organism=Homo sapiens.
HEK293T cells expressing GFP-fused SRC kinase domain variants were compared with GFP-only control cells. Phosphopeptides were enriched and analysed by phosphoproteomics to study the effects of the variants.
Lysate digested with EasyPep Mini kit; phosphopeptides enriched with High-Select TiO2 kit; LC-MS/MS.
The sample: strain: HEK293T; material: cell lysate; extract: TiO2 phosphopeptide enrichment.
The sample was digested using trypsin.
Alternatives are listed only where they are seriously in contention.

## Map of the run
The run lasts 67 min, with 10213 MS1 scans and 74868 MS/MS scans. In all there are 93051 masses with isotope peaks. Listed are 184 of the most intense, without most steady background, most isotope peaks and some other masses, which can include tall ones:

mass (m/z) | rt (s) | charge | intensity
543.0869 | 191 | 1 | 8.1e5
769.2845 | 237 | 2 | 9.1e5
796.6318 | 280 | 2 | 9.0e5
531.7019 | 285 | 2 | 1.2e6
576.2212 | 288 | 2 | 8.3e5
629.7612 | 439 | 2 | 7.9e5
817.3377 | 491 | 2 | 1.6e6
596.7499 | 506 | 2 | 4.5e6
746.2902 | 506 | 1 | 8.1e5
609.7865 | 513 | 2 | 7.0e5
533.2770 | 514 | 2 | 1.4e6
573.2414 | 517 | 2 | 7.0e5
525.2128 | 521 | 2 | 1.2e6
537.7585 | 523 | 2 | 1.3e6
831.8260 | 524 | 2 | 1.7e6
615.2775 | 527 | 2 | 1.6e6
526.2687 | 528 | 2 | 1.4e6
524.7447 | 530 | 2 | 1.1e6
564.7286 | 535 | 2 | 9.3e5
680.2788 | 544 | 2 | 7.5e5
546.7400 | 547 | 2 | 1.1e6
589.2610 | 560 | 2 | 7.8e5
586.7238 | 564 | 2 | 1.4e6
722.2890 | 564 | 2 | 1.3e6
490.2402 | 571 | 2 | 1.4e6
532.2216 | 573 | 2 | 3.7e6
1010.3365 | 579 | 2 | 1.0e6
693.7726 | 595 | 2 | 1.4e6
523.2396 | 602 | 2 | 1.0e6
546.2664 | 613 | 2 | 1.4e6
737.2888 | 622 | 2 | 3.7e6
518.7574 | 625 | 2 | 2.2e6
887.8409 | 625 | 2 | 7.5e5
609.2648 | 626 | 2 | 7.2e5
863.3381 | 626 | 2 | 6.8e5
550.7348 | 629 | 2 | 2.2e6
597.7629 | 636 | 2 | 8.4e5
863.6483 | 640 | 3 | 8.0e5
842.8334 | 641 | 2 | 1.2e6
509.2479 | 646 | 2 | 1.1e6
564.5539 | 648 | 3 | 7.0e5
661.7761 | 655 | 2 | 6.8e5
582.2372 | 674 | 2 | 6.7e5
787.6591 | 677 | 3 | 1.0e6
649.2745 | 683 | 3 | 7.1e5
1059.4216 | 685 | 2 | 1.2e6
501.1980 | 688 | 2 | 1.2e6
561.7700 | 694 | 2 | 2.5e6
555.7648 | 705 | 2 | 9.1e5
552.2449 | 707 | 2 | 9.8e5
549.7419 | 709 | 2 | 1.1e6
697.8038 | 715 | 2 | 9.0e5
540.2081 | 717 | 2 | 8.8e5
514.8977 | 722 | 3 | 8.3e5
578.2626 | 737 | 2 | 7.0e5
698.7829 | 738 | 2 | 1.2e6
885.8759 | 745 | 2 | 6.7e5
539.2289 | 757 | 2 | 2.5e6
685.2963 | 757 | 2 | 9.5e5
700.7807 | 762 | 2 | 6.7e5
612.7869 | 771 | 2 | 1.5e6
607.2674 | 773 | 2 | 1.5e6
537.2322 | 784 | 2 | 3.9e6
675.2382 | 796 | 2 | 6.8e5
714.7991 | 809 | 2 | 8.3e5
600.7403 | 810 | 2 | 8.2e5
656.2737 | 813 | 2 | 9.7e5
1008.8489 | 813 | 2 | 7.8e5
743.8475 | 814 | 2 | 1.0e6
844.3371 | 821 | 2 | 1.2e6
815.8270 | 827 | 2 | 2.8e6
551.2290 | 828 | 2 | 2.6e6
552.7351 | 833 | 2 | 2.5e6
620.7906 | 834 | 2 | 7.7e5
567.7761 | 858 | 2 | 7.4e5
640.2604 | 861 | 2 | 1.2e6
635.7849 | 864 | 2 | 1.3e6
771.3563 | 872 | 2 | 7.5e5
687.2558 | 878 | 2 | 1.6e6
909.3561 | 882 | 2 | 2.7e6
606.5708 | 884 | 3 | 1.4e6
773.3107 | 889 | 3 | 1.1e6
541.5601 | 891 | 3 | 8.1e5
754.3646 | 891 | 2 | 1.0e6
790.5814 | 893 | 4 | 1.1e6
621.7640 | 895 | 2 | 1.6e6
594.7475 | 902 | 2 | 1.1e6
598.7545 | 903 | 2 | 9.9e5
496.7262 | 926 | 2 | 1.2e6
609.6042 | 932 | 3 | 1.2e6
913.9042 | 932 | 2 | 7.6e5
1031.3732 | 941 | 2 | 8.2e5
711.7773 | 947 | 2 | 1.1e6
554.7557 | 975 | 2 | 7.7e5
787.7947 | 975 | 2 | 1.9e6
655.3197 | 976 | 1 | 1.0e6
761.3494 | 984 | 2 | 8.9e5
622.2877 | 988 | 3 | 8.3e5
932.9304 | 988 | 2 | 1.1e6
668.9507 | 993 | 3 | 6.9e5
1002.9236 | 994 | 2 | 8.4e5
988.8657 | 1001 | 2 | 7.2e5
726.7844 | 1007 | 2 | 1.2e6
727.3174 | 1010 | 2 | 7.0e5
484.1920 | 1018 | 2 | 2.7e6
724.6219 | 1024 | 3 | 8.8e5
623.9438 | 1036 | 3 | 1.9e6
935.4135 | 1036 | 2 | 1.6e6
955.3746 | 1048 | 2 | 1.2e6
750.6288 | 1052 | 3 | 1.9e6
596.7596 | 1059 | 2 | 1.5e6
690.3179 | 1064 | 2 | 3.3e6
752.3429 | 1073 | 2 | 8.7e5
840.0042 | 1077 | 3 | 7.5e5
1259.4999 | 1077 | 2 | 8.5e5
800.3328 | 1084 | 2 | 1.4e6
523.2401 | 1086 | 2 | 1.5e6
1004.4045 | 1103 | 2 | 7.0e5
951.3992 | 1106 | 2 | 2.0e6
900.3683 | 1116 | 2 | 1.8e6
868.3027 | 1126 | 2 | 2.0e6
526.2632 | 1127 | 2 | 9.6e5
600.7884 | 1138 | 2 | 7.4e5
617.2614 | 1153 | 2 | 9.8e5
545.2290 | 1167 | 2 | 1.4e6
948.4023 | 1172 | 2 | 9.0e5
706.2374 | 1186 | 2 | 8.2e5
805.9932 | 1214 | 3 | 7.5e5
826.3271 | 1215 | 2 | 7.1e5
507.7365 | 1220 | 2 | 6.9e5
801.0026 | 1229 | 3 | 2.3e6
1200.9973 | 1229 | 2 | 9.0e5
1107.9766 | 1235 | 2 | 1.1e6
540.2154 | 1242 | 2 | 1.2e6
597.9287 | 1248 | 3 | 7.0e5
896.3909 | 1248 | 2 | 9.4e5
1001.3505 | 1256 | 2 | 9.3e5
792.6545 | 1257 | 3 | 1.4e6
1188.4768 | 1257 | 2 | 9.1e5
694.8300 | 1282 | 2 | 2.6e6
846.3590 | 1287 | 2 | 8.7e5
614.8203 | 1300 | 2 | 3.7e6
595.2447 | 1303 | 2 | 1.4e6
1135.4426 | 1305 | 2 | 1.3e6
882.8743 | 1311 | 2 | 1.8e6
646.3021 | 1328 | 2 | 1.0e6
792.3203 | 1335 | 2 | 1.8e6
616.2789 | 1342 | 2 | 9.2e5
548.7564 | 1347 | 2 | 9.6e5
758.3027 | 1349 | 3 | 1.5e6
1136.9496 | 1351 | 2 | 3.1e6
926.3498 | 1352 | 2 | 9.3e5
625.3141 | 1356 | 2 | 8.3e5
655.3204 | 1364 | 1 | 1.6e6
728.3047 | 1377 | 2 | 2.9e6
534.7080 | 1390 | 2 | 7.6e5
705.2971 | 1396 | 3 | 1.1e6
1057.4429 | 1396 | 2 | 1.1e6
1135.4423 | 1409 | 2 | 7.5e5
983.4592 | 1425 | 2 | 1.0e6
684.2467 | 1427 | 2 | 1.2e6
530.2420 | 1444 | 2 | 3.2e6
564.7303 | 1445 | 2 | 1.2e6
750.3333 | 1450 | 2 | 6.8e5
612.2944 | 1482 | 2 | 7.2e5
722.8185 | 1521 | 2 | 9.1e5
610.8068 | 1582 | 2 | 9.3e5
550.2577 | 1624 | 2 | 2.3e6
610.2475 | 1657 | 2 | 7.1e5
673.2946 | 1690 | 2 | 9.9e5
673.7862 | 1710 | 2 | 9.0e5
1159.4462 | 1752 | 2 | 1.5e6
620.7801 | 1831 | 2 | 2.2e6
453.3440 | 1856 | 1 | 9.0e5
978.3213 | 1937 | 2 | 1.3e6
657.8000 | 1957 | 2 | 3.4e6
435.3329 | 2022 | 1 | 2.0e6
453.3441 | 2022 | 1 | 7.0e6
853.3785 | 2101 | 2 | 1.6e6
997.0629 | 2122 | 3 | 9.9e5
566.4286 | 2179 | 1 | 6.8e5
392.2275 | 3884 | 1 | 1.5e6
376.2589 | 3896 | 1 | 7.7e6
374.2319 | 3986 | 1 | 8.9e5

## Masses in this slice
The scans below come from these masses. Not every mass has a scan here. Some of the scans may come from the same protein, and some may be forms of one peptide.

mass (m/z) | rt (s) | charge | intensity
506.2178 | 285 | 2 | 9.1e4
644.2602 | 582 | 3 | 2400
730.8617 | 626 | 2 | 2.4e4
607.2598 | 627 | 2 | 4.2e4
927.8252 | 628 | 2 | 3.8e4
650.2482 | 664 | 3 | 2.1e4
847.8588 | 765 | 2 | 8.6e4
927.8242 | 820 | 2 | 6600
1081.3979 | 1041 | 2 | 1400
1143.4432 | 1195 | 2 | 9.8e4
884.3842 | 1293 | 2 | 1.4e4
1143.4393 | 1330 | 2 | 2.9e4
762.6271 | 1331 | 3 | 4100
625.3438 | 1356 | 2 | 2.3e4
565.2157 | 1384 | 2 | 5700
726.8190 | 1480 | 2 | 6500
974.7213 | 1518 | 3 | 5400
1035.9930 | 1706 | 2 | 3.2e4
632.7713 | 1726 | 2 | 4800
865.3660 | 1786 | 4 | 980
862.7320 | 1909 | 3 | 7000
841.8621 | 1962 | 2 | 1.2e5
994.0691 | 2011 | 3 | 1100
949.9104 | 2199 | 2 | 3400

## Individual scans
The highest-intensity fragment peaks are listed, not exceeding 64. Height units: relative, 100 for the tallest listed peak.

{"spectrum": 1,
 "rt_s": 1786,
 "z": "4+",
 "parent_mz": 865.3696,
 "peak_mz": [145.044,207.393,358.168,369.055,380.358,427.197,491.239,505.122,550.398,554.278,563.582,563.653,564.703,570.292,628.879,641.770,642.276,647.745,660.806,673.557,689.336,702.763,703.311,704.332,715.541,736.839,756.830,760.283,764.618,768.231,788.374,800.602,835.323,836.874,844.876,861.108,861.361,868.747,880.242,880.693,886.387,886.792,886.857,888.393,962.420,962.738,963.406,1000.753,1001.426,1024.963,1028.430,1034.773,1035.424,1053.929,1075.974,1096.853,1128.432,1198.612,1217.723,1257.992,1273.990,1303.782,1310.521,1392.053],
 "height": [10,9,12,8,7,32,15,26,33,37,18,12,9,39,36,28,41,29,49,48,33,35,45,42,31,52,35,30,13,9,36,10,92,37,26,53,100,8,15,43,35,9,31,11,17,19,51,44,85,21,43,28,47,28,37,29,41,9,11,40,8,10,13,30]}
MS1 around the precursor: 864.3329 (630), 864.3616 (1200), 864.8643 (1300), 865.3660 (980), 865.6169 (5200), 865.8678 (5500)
What each peak is:
* 491.239 = y4
* 703.311 = y12++
* 844.876 = y15++ +PEG
* 563.582 = y15+++
* 886.387 = y23+++
* 962.420 = y25+++ +LD
* 1000.753 = y26+++ +D
* 358.168 = b3 +DEL
* 861.108 = prec-NH3++++
* 861.361 = prec-NH3++++ isotope
Sequence: DELTDLDQSNVTEET(ph)PEGEEHHPVADTENK (about even); alternatively DELT(ph)DLDQSNVTEETPEGEEHHPVADTENK (less likely)
From: a variant or close relative of SERPINE1 mRNA-binding protein 1 (SERBP1, Q8NC51), if the peptide is right

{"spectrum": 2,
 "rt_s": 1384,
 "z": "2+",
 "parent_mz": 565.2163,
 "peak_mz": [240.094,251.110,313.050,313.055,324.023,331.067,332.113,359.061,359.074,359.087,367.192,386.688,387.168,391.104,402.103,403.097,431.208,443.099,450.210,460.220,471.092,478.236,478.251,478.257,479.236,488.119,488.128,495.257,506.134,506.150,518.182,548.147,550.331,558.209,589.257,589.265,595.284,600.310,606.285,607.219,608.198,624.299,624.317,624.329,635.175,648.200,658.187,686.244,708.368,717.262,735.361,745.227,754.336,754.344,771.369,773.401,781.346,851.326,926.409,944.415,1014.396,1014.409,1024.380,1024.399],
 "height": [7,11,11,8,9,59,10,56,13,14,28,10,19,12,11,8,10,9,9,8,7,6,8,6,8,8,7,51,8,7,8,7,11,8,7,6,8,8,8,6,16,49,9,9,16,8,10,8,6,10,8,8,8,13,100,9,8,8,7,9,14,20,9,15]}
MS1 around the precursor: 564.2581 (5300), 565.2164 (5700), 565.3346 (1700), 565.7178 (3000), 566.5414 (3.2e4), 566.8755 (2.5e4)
What each peak is:
* 367.192 = y3 +YGK
* 495.257 = y4 +Q
* 624.299 = y5 +E
* 771.369 = y6 +F
* 1014.396 = y7 +Y(ph)
* 359.061 = b2 +DY(ph)
* 506.134 = b3 +F
* 635.175 = b4 +E
* 478.236 = y4-NH3
* 606.285 = y5-H2O
* 754.344 = y6-NH3
* 488.119 = b3-H2O
* 745.227 = b5-H2O
* 331.067 = a2
* 391.104 = internal Y(ph)F
Sequence: DY(ph)FEQYGK (almost certain)
From: Heterogeneous nuclear ribonucleoprotein A1 (HNRNPA1, P09651) (or a close relative)

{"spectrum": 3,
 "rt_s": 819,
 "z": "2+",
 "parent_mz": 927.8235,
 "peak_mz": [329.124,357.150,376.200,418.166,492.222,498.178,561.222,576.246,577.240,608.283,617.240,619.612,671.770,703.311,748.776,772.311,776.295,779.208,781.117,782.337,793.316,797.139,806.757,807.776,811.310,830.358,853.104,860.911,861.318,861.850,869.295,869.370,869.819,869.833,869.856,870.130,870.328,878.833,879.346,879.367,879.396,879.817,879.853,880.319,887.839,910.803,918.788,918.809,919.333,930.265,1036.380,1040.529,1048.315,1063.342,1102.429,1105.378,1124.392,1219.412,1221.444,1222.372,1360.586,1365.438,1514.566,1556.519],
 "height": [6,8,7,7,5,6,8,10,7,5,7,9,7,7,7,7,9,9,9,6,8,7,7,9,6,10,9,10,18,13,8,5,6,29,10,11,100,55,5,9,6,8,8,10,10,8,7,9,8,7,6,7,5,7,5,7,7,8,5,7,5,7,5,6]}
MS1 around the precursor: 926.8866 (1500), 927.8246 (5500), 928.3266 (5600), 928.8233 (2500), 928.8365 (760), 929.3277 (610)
What each peak is:
* 376.200 = y4
* 880.319 = y8
* 806.757 = y16++
* 357.150 = b4
* 577.240 = b6 +YG
* 608.283 = y6-H3PO4
* 782.337 = y8-H3PO4
* 869.370 = y9-H3PO4
* 1036.380 = y10-H3PO4
* 1514.566 = y16-H3PO4
* 617.240 = b7-NH3
* 878.833 = prec-H3PO4++
* 918.809 = prec-H2O++
Sequence: NQGGYGGSS(ph)SSSS(ph)YGSGR (less likely); alternatively NQGGYGGSS(ph)SSSSYGS(ph)GR (less likely); alternatively NQGGYGGS(ph)SSSSS(ph)YGSGR (less likely); alternatively NQGGYGGS(ph)SSSSSYGS(ph)GR (less likely)
From: Heterogeneous nuclear ribonucleoprotein A1 (HNRNPA1, P09651) (or a close relative), if the peptide is right

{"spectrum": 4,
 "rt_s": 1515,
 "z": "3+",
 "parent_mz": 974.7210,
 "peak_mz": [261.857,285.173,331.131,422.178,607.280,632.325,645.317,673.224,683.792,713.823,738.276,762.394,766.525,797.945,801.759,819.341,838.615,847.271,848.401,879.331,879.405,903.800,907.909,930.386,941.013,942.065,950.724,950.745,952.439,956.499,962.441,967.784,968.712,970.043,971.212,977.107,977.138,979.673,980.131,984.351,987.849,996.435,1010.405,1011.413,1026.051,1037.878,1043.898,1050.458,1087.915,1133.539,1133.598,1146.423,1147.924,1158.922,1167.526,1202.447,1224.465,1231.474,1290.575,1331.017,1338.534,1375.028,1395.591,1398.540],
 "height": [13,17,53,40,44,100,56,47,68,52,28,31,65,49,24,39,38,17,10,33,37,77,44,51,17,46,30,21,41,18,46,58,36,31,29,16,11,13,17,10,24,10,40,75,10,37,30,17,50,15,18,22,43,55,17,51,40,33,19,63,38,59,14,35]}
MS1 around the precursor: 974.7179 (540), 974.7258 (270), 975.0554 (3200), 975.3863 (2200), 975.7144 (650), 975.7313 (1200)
What each peak is:
* 422.178 = y3 +SC(cam)R
* 632.325 = y5 +PL
* 848.401 = y7 +SE
* 1158.922 = y20++
* 1202.447 = y21++ +S
* 1331.017 = y24++ +SLG
* 1037.878 = b20++
* 331.131 = b4-H2O
* 819.341 = b10-H2O
* 1290.575 = b14-H3PO4
* 942.065 = prec-H3PO4+++
* 968.712 = prec-H2O+++
Sequence: SSSSLGSGSSRDS(ph)ISSDS(ph)ETSEPLSC(cam)R (less likely); alternatively S(ph)SSSLGS(ph)GSSRDSISSDSETSEPLSC(cam)R (less likely); alternatively SSSSLGSGSSRDS(ph)ISS(ph)DSETSEPLSC(cam)R (less likely); alternatively SSSSLGSGSS(ph)RDSISSDS(ph)ETSEPLSC(cam)R (less likely)
From: Lysine-specific demethylase 4A (KDM4A, O75164), if the peptide is right

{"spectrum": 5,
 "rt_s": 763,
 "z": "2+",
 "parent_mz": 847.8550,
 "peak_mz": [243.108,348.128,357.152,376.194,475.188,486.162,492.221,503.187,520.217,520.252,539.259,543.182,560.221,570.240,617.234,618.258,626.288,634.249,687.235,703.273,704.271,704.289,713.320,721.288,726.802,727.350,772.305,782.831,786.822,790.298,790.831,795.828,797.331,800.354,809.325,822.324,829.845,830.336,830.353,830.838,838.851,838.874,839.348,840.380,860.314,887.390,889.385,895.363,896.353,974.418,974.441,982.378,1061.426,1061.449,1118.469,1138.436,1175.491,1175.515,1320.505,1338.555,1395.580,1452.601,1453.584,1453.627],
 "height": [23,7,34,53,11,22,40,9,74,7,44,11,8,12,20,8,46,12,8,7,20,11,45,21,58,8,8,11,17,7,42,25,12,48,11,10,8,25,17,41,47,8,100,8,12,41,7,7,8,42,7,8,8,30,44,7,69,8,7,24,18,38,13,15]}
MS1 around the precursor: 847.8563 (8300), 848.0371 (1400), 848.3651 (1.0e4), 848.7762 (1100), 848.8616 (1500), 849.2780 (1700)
What each peak is:
* 376.194 = y4
* 539.259 = y5 +Y
* 626.288 = y6 +S
* 713.320 = y7 +S
* 800.354 = y8 +S
* 887.390 = y9 +S
* 974.418 = y10 +S
* 1061.449 = y11 +S
* 1118.469 = y12 +G
* 1175.491 = y13 +G
* 1338.555 = y14 +Y
* 1395.580 = y15 +G
* 1452.601 = y16 +G
* 726.802 = y16++
* 790.831 = y17++ +Q
* 243.108 = b2 +NQ
* 357.152 = b4 +GG
* 520.217 = b5 +Y
* 721.288 = b8 +GGS
* 895.363 = b10 +SS
* 982.378 = b11 +S
* 503.187 = b5-NH3
* 617.234 = b7-NH3
* 703.273 = b8-H2O
* 704.271 = b8-NH3
* 1138.436 = b13-H2O
* 492.221 = a5
* 838.851 = prec-H2O++
* 839.348 = prec-NH3++
Sequence: NQGGYGGSSSSSSYGSGR (almost certain)
From: Heterogeneous nuclear ribonucleoprotein A1 (HNRNPA1, P09651) (or a close relative)

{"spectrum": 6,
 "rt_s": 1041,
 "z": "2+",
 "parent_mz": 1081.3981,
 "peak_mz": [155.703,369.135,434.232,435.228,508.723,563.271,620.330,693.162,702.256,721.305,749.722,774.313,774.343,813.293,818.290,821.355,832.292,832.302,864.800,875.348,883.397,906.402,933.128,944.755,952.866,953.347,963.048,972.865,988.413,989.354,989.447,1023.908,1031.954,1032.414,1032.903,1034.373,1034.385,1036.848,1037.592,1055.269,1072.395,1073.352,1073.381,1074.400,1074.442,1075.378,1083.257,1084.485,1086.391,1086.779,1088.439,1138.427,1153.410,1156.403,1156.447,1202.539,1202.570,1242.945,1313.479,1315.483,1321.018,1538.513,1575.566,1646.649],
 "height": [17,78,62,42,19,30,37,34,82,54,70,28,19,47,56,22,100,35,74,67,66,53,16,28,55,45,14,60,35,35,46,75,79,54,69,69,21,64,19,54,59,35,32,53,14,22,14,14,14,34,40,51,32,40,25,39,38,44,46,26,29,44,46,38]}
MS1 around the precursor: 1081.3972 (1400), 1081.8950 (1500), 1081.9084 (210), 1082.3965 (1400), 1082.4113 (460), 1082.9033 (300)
What each peak is:
* 434.232 = y4
* 563.271 = y5 +E
* 821.355 = y7 +EE
* 1575.566 = y13
* 702.256 = b6
* 1075.378 = b9 +EED
* 989.447 = y9-H3PO4
* 1313.479 = y11-H2O
* 813.293 = b7-H2O
* 1156.447 = b10-H2O
* 1032.414 = prec-H3PO4++
* 1072.395 = prec-H2O++
Sequence: EEQEADEEDVS(ph)EEEAESK (more likely than not)
From: Thioredoxin-related transmembrane protein 1 (TMX1, Q9H3N1), if the peptide is right

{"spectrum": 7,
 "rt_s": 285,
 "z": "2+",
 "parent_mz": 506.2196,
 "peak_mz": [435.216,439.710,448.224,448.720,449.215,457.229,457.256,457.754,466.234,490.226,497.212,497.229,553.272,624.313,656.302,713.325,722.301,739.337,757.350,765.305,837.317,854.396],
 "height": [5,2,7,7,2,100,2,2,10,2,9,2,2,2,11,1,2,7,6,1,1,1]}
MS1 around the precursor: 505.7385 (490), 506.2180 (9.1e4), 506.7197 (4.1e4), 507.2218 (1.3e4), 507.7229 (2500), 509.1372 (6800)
What each peak is:
* 490.226 = y4
* 722.301 = b6
* 837.317 = b7 +D
* 656.302 = y6-H3PO4
* 757.350 = y7-H3PO4
* 553.272 = b5-H3PO4
* 624.313 = b6-H3PO4
* 739.337 = b7-H3PO4
* 457.229 = prec-H3PO4++
* 497.212 = prec-H2O++
Sequence: RTPS(ph)EADR (more likely than not); alternatively RT(ph)PSEADR (less likely)
From: Protein numb homolog (NUMB, P49757)

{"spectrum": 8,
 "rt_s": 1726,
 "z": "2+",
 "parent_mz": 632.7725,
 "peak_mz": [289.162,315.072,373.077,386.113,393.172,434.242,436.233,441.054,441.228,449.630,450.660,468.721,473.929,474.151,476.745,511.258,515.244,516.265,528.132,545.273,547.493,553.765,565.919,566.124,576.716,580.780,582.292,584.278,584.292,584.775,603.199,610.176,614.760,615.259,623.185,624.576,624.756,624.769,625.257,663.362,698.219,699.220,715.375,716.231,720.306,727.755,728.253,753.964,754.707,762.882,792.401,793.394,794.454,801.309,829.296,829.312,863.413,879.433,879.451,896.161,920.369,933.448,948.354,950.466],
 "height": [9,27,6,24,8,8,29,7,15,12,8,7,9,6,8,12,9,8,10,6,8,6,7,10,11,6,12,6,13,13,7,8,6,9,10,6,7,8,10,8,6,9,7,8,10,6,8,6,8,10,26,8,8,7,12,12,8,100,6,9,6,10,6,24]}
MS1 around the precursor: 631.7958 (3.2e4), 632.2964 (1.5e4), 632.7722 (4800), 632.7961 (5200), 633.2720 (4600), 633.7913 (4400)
What each peak is:
* 289.162 = y2 +NR
* 436.233 = y3 +F
* 663.362 = y5 +NI
* 792.401 = y6 +E
* 879.433 = y7 +S
* 950.466 = y8 +A
* 511.258 = y9++ +A
* 315.072 = b2 +Y(ph)A
* 386.113 = b3 +A
* 716.231 = b6 +SEN
* 829.312 = b7 +I
* 933.448 = y8-NH3
* 698.219 = b6-H2O
Sequence: Y(ph)AASENIFNR (almost certain)
From: Serine/threonine-protein phosphatase 4 regulatory subunit 1 (PPP4R1, Q8TF05)

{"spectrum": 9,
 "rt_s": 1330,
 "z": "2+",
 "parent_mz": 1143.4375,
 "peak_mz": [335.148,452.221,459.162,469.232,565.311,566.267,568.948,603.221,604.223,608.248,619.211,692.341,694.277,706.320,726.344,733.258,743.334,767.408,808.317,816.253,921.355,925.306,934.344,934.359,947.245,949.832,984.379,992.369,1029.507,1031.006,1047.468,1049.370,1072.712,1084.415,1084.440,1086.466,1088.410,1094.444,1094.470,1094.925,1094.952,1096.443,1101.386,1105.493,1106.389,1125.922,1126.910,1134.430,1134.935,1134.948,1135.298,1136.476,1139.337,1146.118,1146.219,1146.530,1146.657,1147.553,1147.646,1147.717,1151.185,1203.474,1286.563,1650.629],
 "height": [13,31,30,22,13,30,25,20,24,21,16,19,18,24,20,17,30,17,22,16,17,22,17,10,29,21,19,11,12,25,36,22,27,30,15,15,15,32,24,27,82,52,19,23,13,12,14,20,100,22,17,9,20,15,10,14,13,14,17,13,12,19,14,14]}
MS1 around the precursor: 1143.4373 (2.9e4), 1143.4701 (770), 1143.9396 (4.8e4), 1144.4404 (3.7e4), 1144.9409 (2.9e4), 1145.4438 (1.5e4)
What each peak is:
* 452.221 = y4
* 566.267 = y6 +GG
* 733.258 = y7 +S(ph)
* 934.344 = y10 +SGG
* 1650.629 = y19
* 984.379 = y22++ +GPY
* 921.355 = b10
* 1084.415 = b11 +Y
* 1047.468 = y13-H3PO4
* 619.211 = b6-NH3
* 1094.444 = prec-H3PO4++
* 1134.430 = prec-H2O++
* 1134.935 = prec-NH3++
Sequence: NM(ox)GGPYGGGNYGPGGSGGS(ph)GGYGGR (about even); alternatively NM(ox)GGPYGGGNYGPGGS(ph)GGSGGYGGR (less likely)
From: Heterogeneous nuclear ribonucleoproteins A2/B1 (HNRNPA2B1, P22626)

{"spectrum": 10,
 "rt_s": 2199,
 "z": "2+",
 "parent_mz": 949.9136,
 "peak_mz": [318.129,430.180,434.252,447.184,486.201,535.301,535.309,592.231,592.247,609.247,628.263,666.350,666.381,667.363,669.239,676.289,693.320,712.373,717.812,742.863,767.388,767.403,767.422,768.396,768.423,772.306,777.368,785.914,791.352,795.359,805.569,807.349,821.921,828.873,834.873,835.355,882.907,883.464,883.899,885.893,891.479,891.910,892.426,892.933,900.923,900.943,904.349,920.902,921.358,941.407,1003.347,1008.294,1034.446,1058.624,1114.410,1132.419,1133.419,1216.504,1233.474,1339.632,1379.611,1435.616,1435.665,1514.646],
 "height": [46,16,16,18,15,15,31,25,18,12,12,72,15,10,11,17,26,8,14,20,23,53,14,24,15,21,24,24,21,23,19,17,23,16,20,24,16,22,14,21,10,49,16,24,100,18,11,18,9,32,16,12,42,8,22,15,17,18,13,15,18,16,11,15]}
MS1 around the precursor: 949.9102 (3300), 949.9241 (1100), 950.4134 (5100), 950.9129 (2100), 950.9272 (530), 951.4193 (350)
What each peak is:
* 535.309 = y5
* 666.350 = y6 +M
* 767.403 = y7 +T
* 717.812 = y13++
* 791.352 = y14++ +F
* 834.873 = y15++ +S
* 318.129 = b3 +ETS
* 609.247 = b6 +FGS
* 1132.419 = b10
* 1233.474 = b11 +T
* 447.184 = b4-H2O
* 921.358 = b9-H3PO4
* 1034.446 = b10-H3PO4
* 1114.410 = b10-H2O
* 900.923 = prec-H3PO4++
* 941.407 = prec-NH3++
* 1133.419 = b10 isotope
Sequence: ETSFGSS(ph)ENITMTSLSK (about even); alternatively ETSFGS(ph)SENITMTSLSK (about even)
From: Synergin gamma (SYNRG, Q9UMZ2)

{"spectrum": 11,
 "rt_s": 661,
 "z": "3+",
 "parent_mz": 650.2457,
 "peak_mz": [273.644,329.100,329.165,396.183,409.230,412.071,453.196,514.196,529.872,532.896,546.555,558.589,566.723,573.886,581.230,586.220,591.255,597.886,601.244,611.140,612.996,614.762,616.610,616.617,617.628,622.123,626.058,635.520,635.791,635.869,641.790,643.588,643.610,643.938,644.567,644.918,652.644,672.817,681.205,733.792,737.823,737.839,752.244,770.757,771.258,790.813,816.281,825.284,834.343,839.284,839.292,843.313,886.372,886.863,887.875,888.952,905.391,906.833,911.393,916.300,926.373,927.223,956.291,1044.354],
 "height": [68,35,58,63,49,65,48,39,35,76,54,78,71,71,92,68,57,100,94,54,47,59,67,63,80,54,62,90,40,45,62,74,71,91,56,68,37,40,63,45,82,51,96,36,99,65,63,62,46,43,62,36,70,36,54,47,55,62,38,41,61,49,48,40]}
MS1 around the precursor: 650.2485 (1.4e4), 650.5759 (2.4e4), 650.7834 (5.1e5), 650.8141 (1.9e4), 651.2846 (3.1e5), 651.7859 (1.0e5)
What each peak is:
* 409.230 = y3 +HPR
* 273.644 = y4++ +H
* 905.391 = y7 +DDE
* 453.196 = y7++
* 681.205 = b5
* 752.244 = b6 +A
* 1044.354 = b8 +YE
* 770.757 = b12++
* 839.284 = b13++ +H
* 329.165 = y5-H2O++
* 644.567 = prec-NH3+++
Sequence: HY(ph)NGEAYEDDEHHPR (highly likely)
From: DnaJ homolog subfamily A member 1 (DNAJA1, P31689)

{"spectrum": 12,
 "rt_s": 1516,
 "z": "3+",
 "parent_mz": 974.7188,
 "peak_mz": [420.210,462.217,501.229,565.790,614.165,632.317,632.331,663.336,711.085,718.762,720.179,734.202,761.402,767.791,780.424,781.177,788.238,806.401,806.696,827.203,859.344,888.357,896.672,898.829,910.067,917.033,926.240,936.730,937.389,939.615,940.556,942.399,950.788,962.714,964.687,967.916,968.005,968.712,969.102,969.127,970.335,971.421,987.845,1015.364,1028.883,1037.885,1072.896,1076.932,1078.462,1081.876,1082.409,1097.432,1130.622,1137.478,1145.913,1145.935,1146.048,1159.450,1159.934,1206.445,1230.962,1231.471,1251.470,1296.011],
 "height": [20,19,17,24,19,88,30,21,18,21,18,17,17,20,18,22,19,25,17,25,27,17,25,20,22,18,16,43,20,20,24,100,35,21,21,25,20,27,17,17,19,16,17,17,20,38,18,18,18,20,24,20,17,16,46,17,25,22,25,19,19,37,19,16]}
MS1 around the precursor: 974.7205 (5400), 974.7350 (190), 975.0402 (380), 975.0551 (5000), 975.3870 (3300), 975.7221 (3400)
What each peak is: no assignments
Sequence: no confident match

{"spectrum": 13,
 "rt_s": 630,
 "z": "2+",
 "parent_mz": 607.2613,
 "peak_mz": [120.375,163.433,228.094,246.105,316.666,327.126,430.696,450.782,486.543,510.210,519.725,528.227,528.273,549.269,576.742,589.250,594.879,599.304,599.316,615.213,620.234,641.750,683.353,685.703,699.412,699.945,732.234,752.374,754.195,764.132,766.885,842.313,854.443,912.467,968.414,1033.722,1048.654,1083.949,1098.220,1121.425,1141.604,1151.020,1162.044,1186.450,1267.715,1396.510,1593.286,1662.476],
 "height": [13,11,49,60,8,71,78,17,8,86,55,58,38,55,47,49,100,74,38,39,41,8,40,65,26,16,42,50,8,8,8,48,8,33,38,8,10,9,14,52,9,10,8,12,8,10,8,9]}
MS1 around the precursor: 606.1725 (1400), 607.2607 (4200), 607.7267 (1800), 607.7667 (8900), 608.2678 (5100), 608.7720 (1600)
What each peak is:
* 599.316 = y5
* 968.414 = y8 +TST(ph)
* 528.227 = y9++ +S
* 246.105 = b3 +ASS
* 615.213 = b6 +TST(ph)
* 228.094 = b3-H2O
Sequence: ASSTST(ph)PEPTR (less likely); alternatively ASST(ph)STPEPTR (less likely); alternatively ASSTS(ph)TPEPTR (less likely)
From: Protein enabled homolog (ENAH, Q8N8S7)

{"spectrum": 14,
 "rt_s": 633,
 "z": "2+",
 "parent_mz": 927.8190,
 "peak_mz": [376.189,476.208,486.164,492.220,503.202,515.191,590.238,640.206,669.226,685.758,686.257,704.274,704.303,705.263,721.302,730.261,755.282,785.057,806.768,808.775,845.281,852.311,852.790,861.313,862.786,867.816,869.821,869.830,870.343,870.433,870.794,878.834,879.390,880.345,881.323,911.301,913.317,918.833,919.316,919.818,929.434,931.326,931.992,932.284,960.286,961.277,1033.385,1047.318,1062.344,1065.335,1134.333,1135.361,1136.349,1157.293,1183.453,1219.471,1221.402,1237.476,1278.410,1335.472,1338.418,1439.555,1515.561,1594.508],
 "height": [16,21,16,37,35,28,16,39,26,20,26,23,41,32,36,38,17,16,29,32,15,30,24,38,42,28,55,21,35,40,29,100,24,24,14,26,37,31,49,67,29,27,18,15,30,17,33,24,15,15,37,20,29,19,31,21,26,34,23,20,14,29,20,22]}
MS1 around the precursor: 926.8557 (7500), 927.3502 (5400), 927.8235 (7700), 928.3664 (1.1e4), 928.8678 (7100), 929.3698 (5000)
What each peak is:
* 376.189 = y4
* 960.286 = y8
* 1047.318 = y9 +S
* 1134.333 = y10 +S
* 1221.402 = y11 +S
* 1278.410 = y12 +G
* 806.768 = y16++
* 870.794 = y17++ +Q
* 721.302 = b8
* 1594.508 = y16-H2O
* 704.274 = b8-NH3
* 878.834 = prec-H3PO4++
* 919.316 = prec-NH3++
* 919.818 = prec-NH3++ isotope
Sequence: NQGGYGGSSSSSS(ph)Y(ph)GSGR (less likely); alternatively NQGGYGGSSSSS(ph)S(ph)YGSGR (less likely); alternatively NQGGYGGSSSS(ph)SS(ph)YGSGR (less likely); alternatively NQGGYGGSSSSS(ph)SY(ph)GSGR (less likely)
From: Heterogeneous nuclear ribonucleoprotein A1 (HNRNPA1, P09651) (or a close relative), if the peptide is right

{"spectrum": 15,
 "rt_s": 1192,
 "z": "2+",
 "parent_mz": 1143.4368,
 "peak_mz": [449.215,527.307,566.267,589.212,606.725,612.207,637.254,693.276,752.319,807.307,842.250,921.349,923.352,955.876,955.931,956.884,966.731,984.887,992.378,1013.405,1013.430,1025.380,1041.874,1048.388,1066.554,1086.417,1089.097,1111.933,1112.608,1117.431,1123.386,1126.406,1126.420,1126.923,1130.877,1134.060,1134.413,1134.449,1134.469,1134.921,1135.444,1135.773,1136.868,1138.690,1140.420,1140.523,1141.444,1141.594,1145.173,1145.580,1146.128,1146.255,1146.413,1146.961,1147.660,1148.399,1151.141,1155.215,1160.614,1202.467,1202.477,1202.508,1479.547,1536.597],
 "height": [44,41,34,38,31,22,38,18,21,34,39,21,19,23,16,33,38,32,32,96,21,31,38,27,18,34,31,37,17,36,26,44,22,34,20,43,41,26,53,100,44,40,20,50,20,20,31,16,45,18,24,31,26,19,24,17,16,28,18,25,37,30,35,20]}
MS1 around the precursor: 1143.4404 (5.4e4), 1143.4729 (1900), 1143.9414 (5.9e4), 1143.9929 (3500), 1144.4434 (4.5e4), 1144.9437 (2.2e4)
What each peak is:
* 589.212 = y5
* 1048.388 = y12
* 1202.467 = y14 +GP
* 1479.547 = y16 +NY
* 1536.597 = y17 +G
* 955.876 = y21++
* 1086.417 = y24++ +M(ox)GG
* 693.276 = b7
* 807.307 = b9 +GG
* 921.349 = b10 +N
* 1141.444 = b12 +YG
* 1134.449 = prec-H2O++
* 1134.921 = prec-NH3++
Sequence: NM(ox)GGPYGGGNYGPGGSGGSGGY(ph)GGR (about even); alternatively NM(ox)GGPYGGGNYGPGGSGGS(ph)GGYGGR (less likely); alternatively NM(ox)GGPYGGGNYGPGGS(ph)GGSGGYGGR (less likely)
From: Heterogeneous nuclear ribonucleoproteins A2/B1 (HNRNPA2B1, P22626)

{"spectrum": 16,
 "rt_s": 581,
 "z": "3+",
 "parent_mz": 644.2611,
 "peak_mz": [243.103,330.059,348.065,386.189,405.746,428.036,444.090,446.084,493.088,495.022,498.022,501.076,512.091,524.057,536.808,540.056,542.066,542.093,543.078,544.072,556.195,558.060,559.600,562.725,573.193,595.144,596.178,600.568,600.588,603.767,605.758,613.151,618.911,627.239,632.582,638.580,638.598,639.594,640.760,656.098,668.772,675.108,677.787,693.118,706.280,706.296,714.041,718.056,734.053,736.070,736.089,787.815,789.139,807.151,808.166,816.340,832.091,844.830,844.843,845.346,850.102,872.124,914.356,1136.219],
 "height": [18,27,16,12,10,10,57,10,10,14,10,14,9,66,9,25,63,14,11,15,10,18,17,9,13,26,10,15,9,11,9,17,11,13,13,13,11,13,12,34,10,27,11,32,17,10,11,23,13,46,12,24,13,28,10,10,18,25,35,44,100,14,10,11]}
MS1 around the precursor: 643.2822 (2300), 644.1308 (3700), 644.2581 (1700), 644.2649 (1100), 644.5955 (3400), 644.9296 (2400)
What each peak is:
* 605.758 = y11++
* 706.280 = y14++ +GGS
* 787.815 = y15++ +Y
* 816.340 = y16++ +G
* 844.830 = y17++ +G
* 845.346 = y7-NH3
* 640.760 = y12-NH3++
* 668.772 = y13-H2O++
* 638.580 = prec-NH3+++
Sequence: NQGGYGGSSSSSSY(ph)GSGRR (about even); alternatively NQGGY(ph)GGSSSSSSYGSGRR (less likely)
From: Heterogeneous nuclear ribonucleoprotein A1 (HNRNPA1, P09651) (or a close relative), if the peptide is right

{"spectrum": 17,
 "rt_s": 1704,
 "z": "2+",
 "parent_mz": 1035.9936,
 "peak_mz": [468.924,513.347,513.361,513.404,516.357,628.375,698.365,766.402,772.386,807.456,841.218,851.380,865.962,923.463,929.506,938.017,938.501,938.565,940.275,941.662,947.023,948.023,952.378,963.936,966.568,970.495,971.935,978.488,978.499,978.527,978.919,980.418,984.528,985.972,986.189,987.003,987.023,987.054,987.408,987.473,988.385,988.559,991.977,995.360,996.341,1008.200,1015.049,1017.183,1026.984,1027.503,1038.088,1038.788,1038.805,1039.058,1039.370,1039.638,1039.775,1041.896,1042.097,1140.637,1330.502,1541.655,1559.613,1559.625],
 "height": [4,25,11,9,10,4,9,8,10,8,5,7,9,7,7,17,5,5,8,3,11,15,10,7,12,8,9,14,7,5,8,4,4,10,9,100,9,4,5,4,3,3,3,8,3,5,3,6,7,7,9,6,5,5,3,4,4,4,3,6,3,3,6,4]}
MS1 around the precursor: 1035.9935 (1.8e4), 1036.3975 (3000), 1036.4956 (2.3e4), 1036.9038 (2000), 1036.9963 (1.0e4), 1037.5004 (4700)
What each peak is:
* 513.347 = y4
* 628.375 = y5 +D
* 966.568 = y8 +PQL
* 1330.502 = b11
* 772.386 = y13-H3PO4++
* 987.003 = prec-H3PO4++
* 1026.984 = prec-H2O++
Sequence: TQLSQGRS(ph)S(ph)PQLDPLRK (about even); alternatively TQLS(ph)QGRSS(ph)PQLDPLRK (less likely); alternatively T(ph)QLSQGRSS(ph)PQLDPLRK (less likely)
From: Protein LSM14 homolog A (LSM14A, Q8ND56), if the peptide is right

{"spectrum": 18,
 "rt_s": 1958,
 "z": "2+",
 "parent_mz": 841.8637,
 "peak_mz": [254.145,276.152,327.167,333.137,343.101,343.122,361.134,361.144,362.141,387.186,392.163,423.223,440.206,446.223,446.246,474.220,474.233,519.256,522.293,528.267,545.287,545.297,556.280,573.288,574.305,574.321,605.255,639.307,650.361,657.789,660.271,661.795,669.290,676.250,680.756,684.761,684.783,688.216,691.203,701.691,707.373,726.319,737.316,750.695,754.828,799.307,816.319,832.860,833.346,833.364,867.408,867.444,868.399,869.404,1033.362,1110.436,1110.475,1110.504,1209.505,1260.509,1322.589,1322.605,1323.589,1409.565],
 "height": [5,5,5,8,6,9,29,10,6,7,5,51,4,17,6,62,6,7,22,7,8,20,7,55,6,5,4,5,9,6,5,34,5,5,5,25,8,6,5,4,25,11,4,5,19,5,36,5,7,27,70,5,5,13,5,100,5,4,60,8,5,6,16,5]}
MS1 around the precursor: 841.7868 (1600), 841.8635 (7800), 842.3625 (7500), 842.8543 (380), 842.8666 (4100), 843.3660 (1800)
What each peak is:
* 276.152 = y2 +EK
* 423.223 = y3 +F
* 522.293 = y4 +V
* 707.373 = y6 +GQ
* 867.408 = y7 +C(cam)
* 1110.436 = y8 +Y(ph)
* 1209.505 = y9 +V
* 605.255 = y9++
* 1322.589 = y10 +I
* 661.795 = y10++
* 726.319 = y11++ +E
* 754.828 = y12++ +G
* 361.134 = b4
* 474.220 = b5 +I
* 573.288 = b6 +V
* 816.319 = b7 +Y(ph)
* 1033.362 = b9 +C(cam)G
* 1260.509 = b11 +QV
* 343.122 = b4-H2O
* 446.223 = a5
* 545.297 = a6
* 832.860 = prec-H2O++
* 833.346 = prec-NH3++
* 387.186 = internal SGEI
Sequence: SSGEIVY(ph)C(cam)GQVFEK (almost certain)
From: Large ribosomal subunit protein eL20 (RPL18A, Q02543)

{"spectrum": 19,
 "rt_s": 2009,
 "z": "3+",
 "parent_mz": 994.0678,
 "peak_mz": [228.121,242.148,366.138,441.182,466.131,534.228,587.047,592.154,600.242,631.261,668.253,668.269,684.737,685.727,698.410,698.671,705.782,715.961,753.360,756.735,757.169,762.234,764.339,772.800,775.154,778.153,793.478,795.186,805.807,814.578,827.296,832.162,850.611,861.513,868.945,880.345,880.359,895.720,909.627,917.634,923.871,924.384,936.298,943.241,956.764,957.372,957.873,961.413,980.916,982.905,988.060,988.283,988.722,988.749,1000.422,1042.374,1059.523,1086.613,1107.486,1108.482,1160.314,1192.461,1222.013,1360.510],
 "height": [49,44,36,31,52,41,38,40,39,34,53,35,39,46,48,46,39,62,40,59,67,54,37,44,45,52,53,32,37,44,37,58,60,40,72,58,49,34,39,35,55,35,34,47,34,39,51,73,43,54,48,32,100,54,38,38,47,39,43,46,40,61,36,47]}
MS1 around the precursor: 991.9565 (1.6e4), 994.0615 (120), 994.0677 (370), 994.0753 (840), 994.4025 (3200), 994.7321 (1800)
What each peak is: no assignments
Sequence: no reliable match

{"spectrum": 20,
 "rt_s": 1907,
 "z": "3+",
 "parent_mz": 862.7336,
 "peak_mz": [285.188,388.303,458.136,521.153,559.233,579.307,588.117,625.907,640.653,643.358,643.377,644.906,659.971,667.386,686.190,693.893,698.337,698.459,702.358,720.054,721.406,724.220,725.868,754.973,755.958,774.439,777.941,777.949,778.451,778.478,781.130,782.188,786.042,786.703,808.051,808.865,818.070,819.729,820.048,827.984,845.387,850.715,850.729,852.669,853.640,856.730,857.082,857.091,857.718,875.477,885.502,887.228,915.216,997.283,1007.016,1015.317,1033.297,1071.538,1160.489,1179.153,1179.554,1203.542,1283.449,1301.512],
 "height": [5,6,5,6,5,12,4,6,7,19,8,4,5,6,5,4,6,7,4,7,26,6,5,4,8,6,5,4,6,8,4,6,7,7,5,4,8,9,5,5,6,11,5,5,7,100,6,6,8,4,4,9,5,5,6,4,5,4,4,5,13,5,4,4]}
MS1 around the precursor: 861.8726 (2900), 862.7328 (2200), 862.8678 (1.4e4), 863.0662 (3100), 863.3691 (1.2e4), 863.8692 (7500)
What each peak is:
* 774.439 = y6
* 875.477 = y7 +T
* 579.307 = y10++ +PNA
* 643.358 = y11++ +K
* 721.406 = y13++ +GV
* 777.949 = y14++ +L
* 915.216 = b6-H2O
* 1283.449 = b10-H2O
* 856.730 = prec-H2O+++
* 458.136 = internal Y(ph)DV
* 588.117 = internal TY(ph)Y(ph)
* 778.451 = y14++ isotope
Sequence: ETTY(ph)Y(ph)DVLGVKPNATQEELKK (about even); alternatively ETT(ph)Y(ph)YDVLGVKPNATQEELKK (less likely); alternatively ETT(ph)YY(ph)DVLGVKPNATQEELKK (less likely); alternatively ET(ph)TY(ph)YDVLGVKPNATQEELKK (less likely)
From: DnaJ homolog subfamily A member 1 (DNAJA1, P31689), if the peptide is right

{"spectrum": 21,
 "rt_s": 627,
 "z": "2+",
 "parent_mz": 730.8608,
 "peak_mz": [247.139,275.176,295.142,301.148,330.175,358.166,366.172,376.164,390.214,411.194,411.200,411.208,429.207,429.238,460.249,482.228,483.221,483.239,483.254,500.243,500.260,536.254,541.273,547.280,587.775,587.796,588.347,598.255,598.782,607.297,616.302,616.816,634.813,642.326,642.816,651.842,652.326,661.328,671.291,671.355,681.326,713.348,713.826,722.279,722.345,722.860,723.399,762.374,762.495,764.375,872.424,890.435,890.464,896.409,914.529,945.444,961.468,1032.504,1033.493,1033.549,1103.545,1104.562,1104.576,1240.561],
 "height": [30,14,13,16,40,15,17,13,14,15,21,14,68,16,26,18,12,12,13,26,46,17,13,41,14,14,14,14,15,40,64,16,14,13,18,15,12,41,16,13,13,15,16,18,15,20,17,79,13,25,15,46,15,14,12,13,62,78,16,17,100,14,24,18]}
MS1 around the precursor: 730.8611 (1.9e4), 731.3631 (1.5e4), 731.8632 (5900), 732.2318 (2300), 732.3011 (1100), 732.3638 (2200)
What each peak is:
* 275.176 = y3 +AGK
* 460.249 = y5 +NA
* 547.280 = y6 +S
* 661.328 = y7 +N
* 762.374 = y8 +T
* 890.435 = y9 +Q
* 961.468 = y10 +A
* 1032.504 = y11 +A
* 1103.545 = y12 +A
* 616.302 = y13++ +Q
* 358.166 = b4
* 429.207 = b5 +A
* 500.243 = b6 +A
* 872.424 = y9-H2O
* 607.297 = y13-H2O++
* 642.816 = y14-H2O++
* 411.200 = b5-H2O
* 482.228 = b6-H2O
* 483.221 = b6-NH3
* 681.326 = b8-H2O
* 896.409 = b10-H2O
* 1240.561 = b14-NH3
* 330.175 = a4
* 722.345 = prec-NH3++
* 301.148 = internal AQT
Sequence: SAAQAAAQTNSNAAGK (almost certain)
From: SERPINE1 mRNA-binding protein 1 (SERBP1, Q8NC51)

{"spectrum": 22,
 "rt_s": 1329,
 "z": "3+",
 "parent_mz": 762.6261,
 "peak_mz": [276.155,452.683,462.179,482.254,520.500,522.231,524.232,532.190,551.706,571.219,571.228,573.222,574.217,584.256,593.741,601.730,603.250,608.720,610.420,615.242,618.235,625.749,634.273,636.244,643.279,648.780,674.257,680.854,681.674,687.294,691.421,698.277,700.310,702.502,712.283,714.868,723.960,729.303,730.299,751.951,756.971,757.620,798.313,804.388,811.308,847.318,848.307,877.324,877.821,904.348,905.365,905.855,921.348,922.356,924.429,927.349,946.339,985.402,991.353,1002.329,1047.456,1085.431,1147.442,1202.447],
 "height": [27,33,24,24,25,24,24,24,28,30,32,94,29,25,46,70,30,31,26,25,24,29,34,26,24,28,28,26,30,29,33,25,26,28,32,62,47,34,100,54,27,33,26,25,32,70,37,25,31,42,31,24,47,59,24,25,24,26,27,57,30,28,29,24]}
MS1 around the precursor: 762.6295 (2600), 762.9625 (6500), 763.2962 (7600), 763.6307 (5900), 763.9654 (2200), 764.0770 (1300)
What each peak is:
* 847.318 = y9
* 991.353 = y11 +GS
* 573.222 = y13++ +PG
* 1202.447 = y14 +G
* 601.730 = y14++
* 636.244 = b6
* 921.348 = b10
* 1047.456 = y13-H3PO4
* 524.232 = y13-H3PO4++
* 634.273 = y15-H3PO4++
* 674.257 = y15-H2O++
* 618.235 = b6-H2O
Sequence: NM(ox)GGPYGGGNYGPGGSGGS(ph)GGYGGR (more likely than not); alternatively NM(ox)GGPYGGGNYGPGGSGGSGGY(ph)GGR (less likely)
From: Heterogeneous nuclear ribonucleoproteins A2/B1 (HNRNPA2B1, P22626)

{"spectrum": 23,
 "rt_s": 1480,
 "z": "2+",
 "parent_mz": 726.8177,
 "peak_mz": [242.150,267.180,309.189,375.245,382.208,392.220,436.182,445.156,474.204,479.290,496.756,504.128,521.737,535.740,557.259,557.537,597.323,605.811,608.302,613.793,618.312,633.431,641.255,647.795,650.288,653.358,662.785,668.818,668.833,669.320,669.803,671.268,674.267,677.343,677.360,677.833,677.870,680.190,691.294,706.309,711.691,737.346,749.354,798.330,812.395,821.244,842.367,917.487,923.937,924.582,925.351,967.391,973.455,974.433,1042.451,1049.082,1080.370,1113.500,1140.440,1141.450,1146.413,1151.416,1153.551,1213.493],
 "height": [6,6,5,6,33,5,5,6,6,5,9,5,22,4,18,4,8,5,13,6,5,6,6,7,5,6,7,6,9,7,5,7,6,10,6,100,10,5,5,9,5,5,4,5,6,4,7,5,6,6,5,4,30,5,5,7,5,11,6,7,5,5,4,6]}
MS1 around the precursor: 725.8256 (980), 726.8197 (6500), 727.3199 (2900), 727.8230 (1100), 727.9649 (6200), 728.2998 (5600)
What each peak is:
* 618.312 = y6
* 973.455 = y9 +PEE
* 1140.440 = y10 +S(ph)
* 662.785 = y12++ +LA
* 691.294 = y13++ +G
* 242.150 = b3 +AGL
* 1042.451 = y10-H3PO4
* 521.737 = y10-H3PO4++
* 1113.500 = y11-H3PO4
* 557.259 = y11-H3PO4++
* 613.793 = y12-H3PO4++
* 382.208 = b5-H3PO4
* 608.302 = b7-H3PO4
* 737.346 = b8-H3PO4
* 677.833 = prec-H3PO4++
* 445.156 = internal EEDA
* 1141.450 = y10 isotope
Sequence: AGLAS(ph)PEEEDAVGK (almost certain)
From: Protein timeless homolog (TIMELESS, Q9UNS1)

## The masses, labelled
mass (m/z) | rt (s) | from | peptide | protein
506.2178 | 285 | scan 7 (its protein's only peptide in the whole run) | RTPS(ph)EADR (site uncertain) | NUMB (rests on one peptide)
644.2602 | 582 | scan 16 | NQGGYGGSSSSSSY(ph)GSGRR (uncertain) | HNRNPA1 (or a close relative), if the peptide is right
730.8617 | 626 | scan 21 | SAAQAAAQTNSNAAGK | SERBP1
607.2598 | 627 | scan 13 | ASSTST(ph)PEPTR (site uncertain) | ENAH
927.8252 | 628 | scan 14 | NQGGYGGSSSSSS(ph)Y(ph)GSGR (only a guess) | HNRNPA1 (or a close relative), if the peptide is right
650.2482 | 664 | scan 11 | HY(ph)NGEAYEDDEHHPR | DNAJA1
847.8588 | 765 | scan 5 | NQGGYGGSSSSSSYGSGR | HNRNPA1 (or a close relative)
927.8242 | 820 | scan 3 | NQGGYGGSS(ph)SSSS(ph)YGSGR (only a guess) | HNRNPA1 (or a close relative), if the peptide is right
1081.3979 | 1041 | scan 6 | EEQEADEEDVS(ph)EEEAESK (uncertain) | TMX1, if the peptide is right
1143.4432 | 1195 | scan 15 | NM(ox)GGPYGGGNYGPGGSGGSGGY(ph)GGR (site uncertain) | HNRNPA2B1
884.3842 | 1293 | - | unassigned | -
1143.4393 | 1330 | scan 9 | NM(ox)GGPYGGGNYGPGGSGGS(ph)GGYGGR (site uncertain) | HNRNPA2B1
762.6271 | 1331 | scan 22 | NM(ox)GGPYGGGNYGPGGSGGS(ph)GGYGGR (site uncertain) | HNRNPA2B1
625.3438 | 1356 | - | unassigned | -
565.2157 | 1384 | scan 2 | DY(ph)FEQYGK | HNRNPA1 (or a close relative)
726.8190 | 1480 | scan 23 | AGLAS(ph)PEEEDAVGK | TIMELESS
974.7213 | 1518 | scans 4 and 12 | SSSSLGSGSSRDS(ph)ISSDS(ph)ETSEPLSC(cam)R (only a guess) | KDM4A, if the peptide is right
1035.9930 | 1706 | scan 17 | TQLSQGRS(ph)S(ph)PQLDPLRK (only a guess) | LSM14A, if the peptide is right
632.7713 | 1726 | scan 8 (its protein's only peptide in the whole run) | Y(ph)AASENIFNR | PPP4R1 (rests on one peptide)
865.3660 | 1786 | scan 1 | DELTDLDQSNVTEET(ph)PEGEEHHPVADTENK (only a guess) | a variant or close relative of SERBP1, if the peptide is right
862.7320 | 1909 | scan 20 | ETTY(ph)Y(ph)DVLGVKPNATQEELKK (uncertain) | DNAJA1, if the peptide is right
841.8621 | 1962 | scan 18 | SSGEIVY(ph)C(cam)GQVFEK | RPL18A
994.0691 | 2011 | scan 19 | unassigned | -
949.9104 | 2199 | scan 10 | ETSFGSS(ph)ENITMTSLSK (site uncertain) | SYNRG

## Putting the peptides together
- Scans 2 and 5: 2 peptides of Heterogeneous nuclear ribonucleoprotein A1 (HNRNPA1, P09651). These scans cover residues 123-130 and 353-370 of its 372 residues. Each could also come from a close relative. Scans 3, 14 and 16 may belong here too.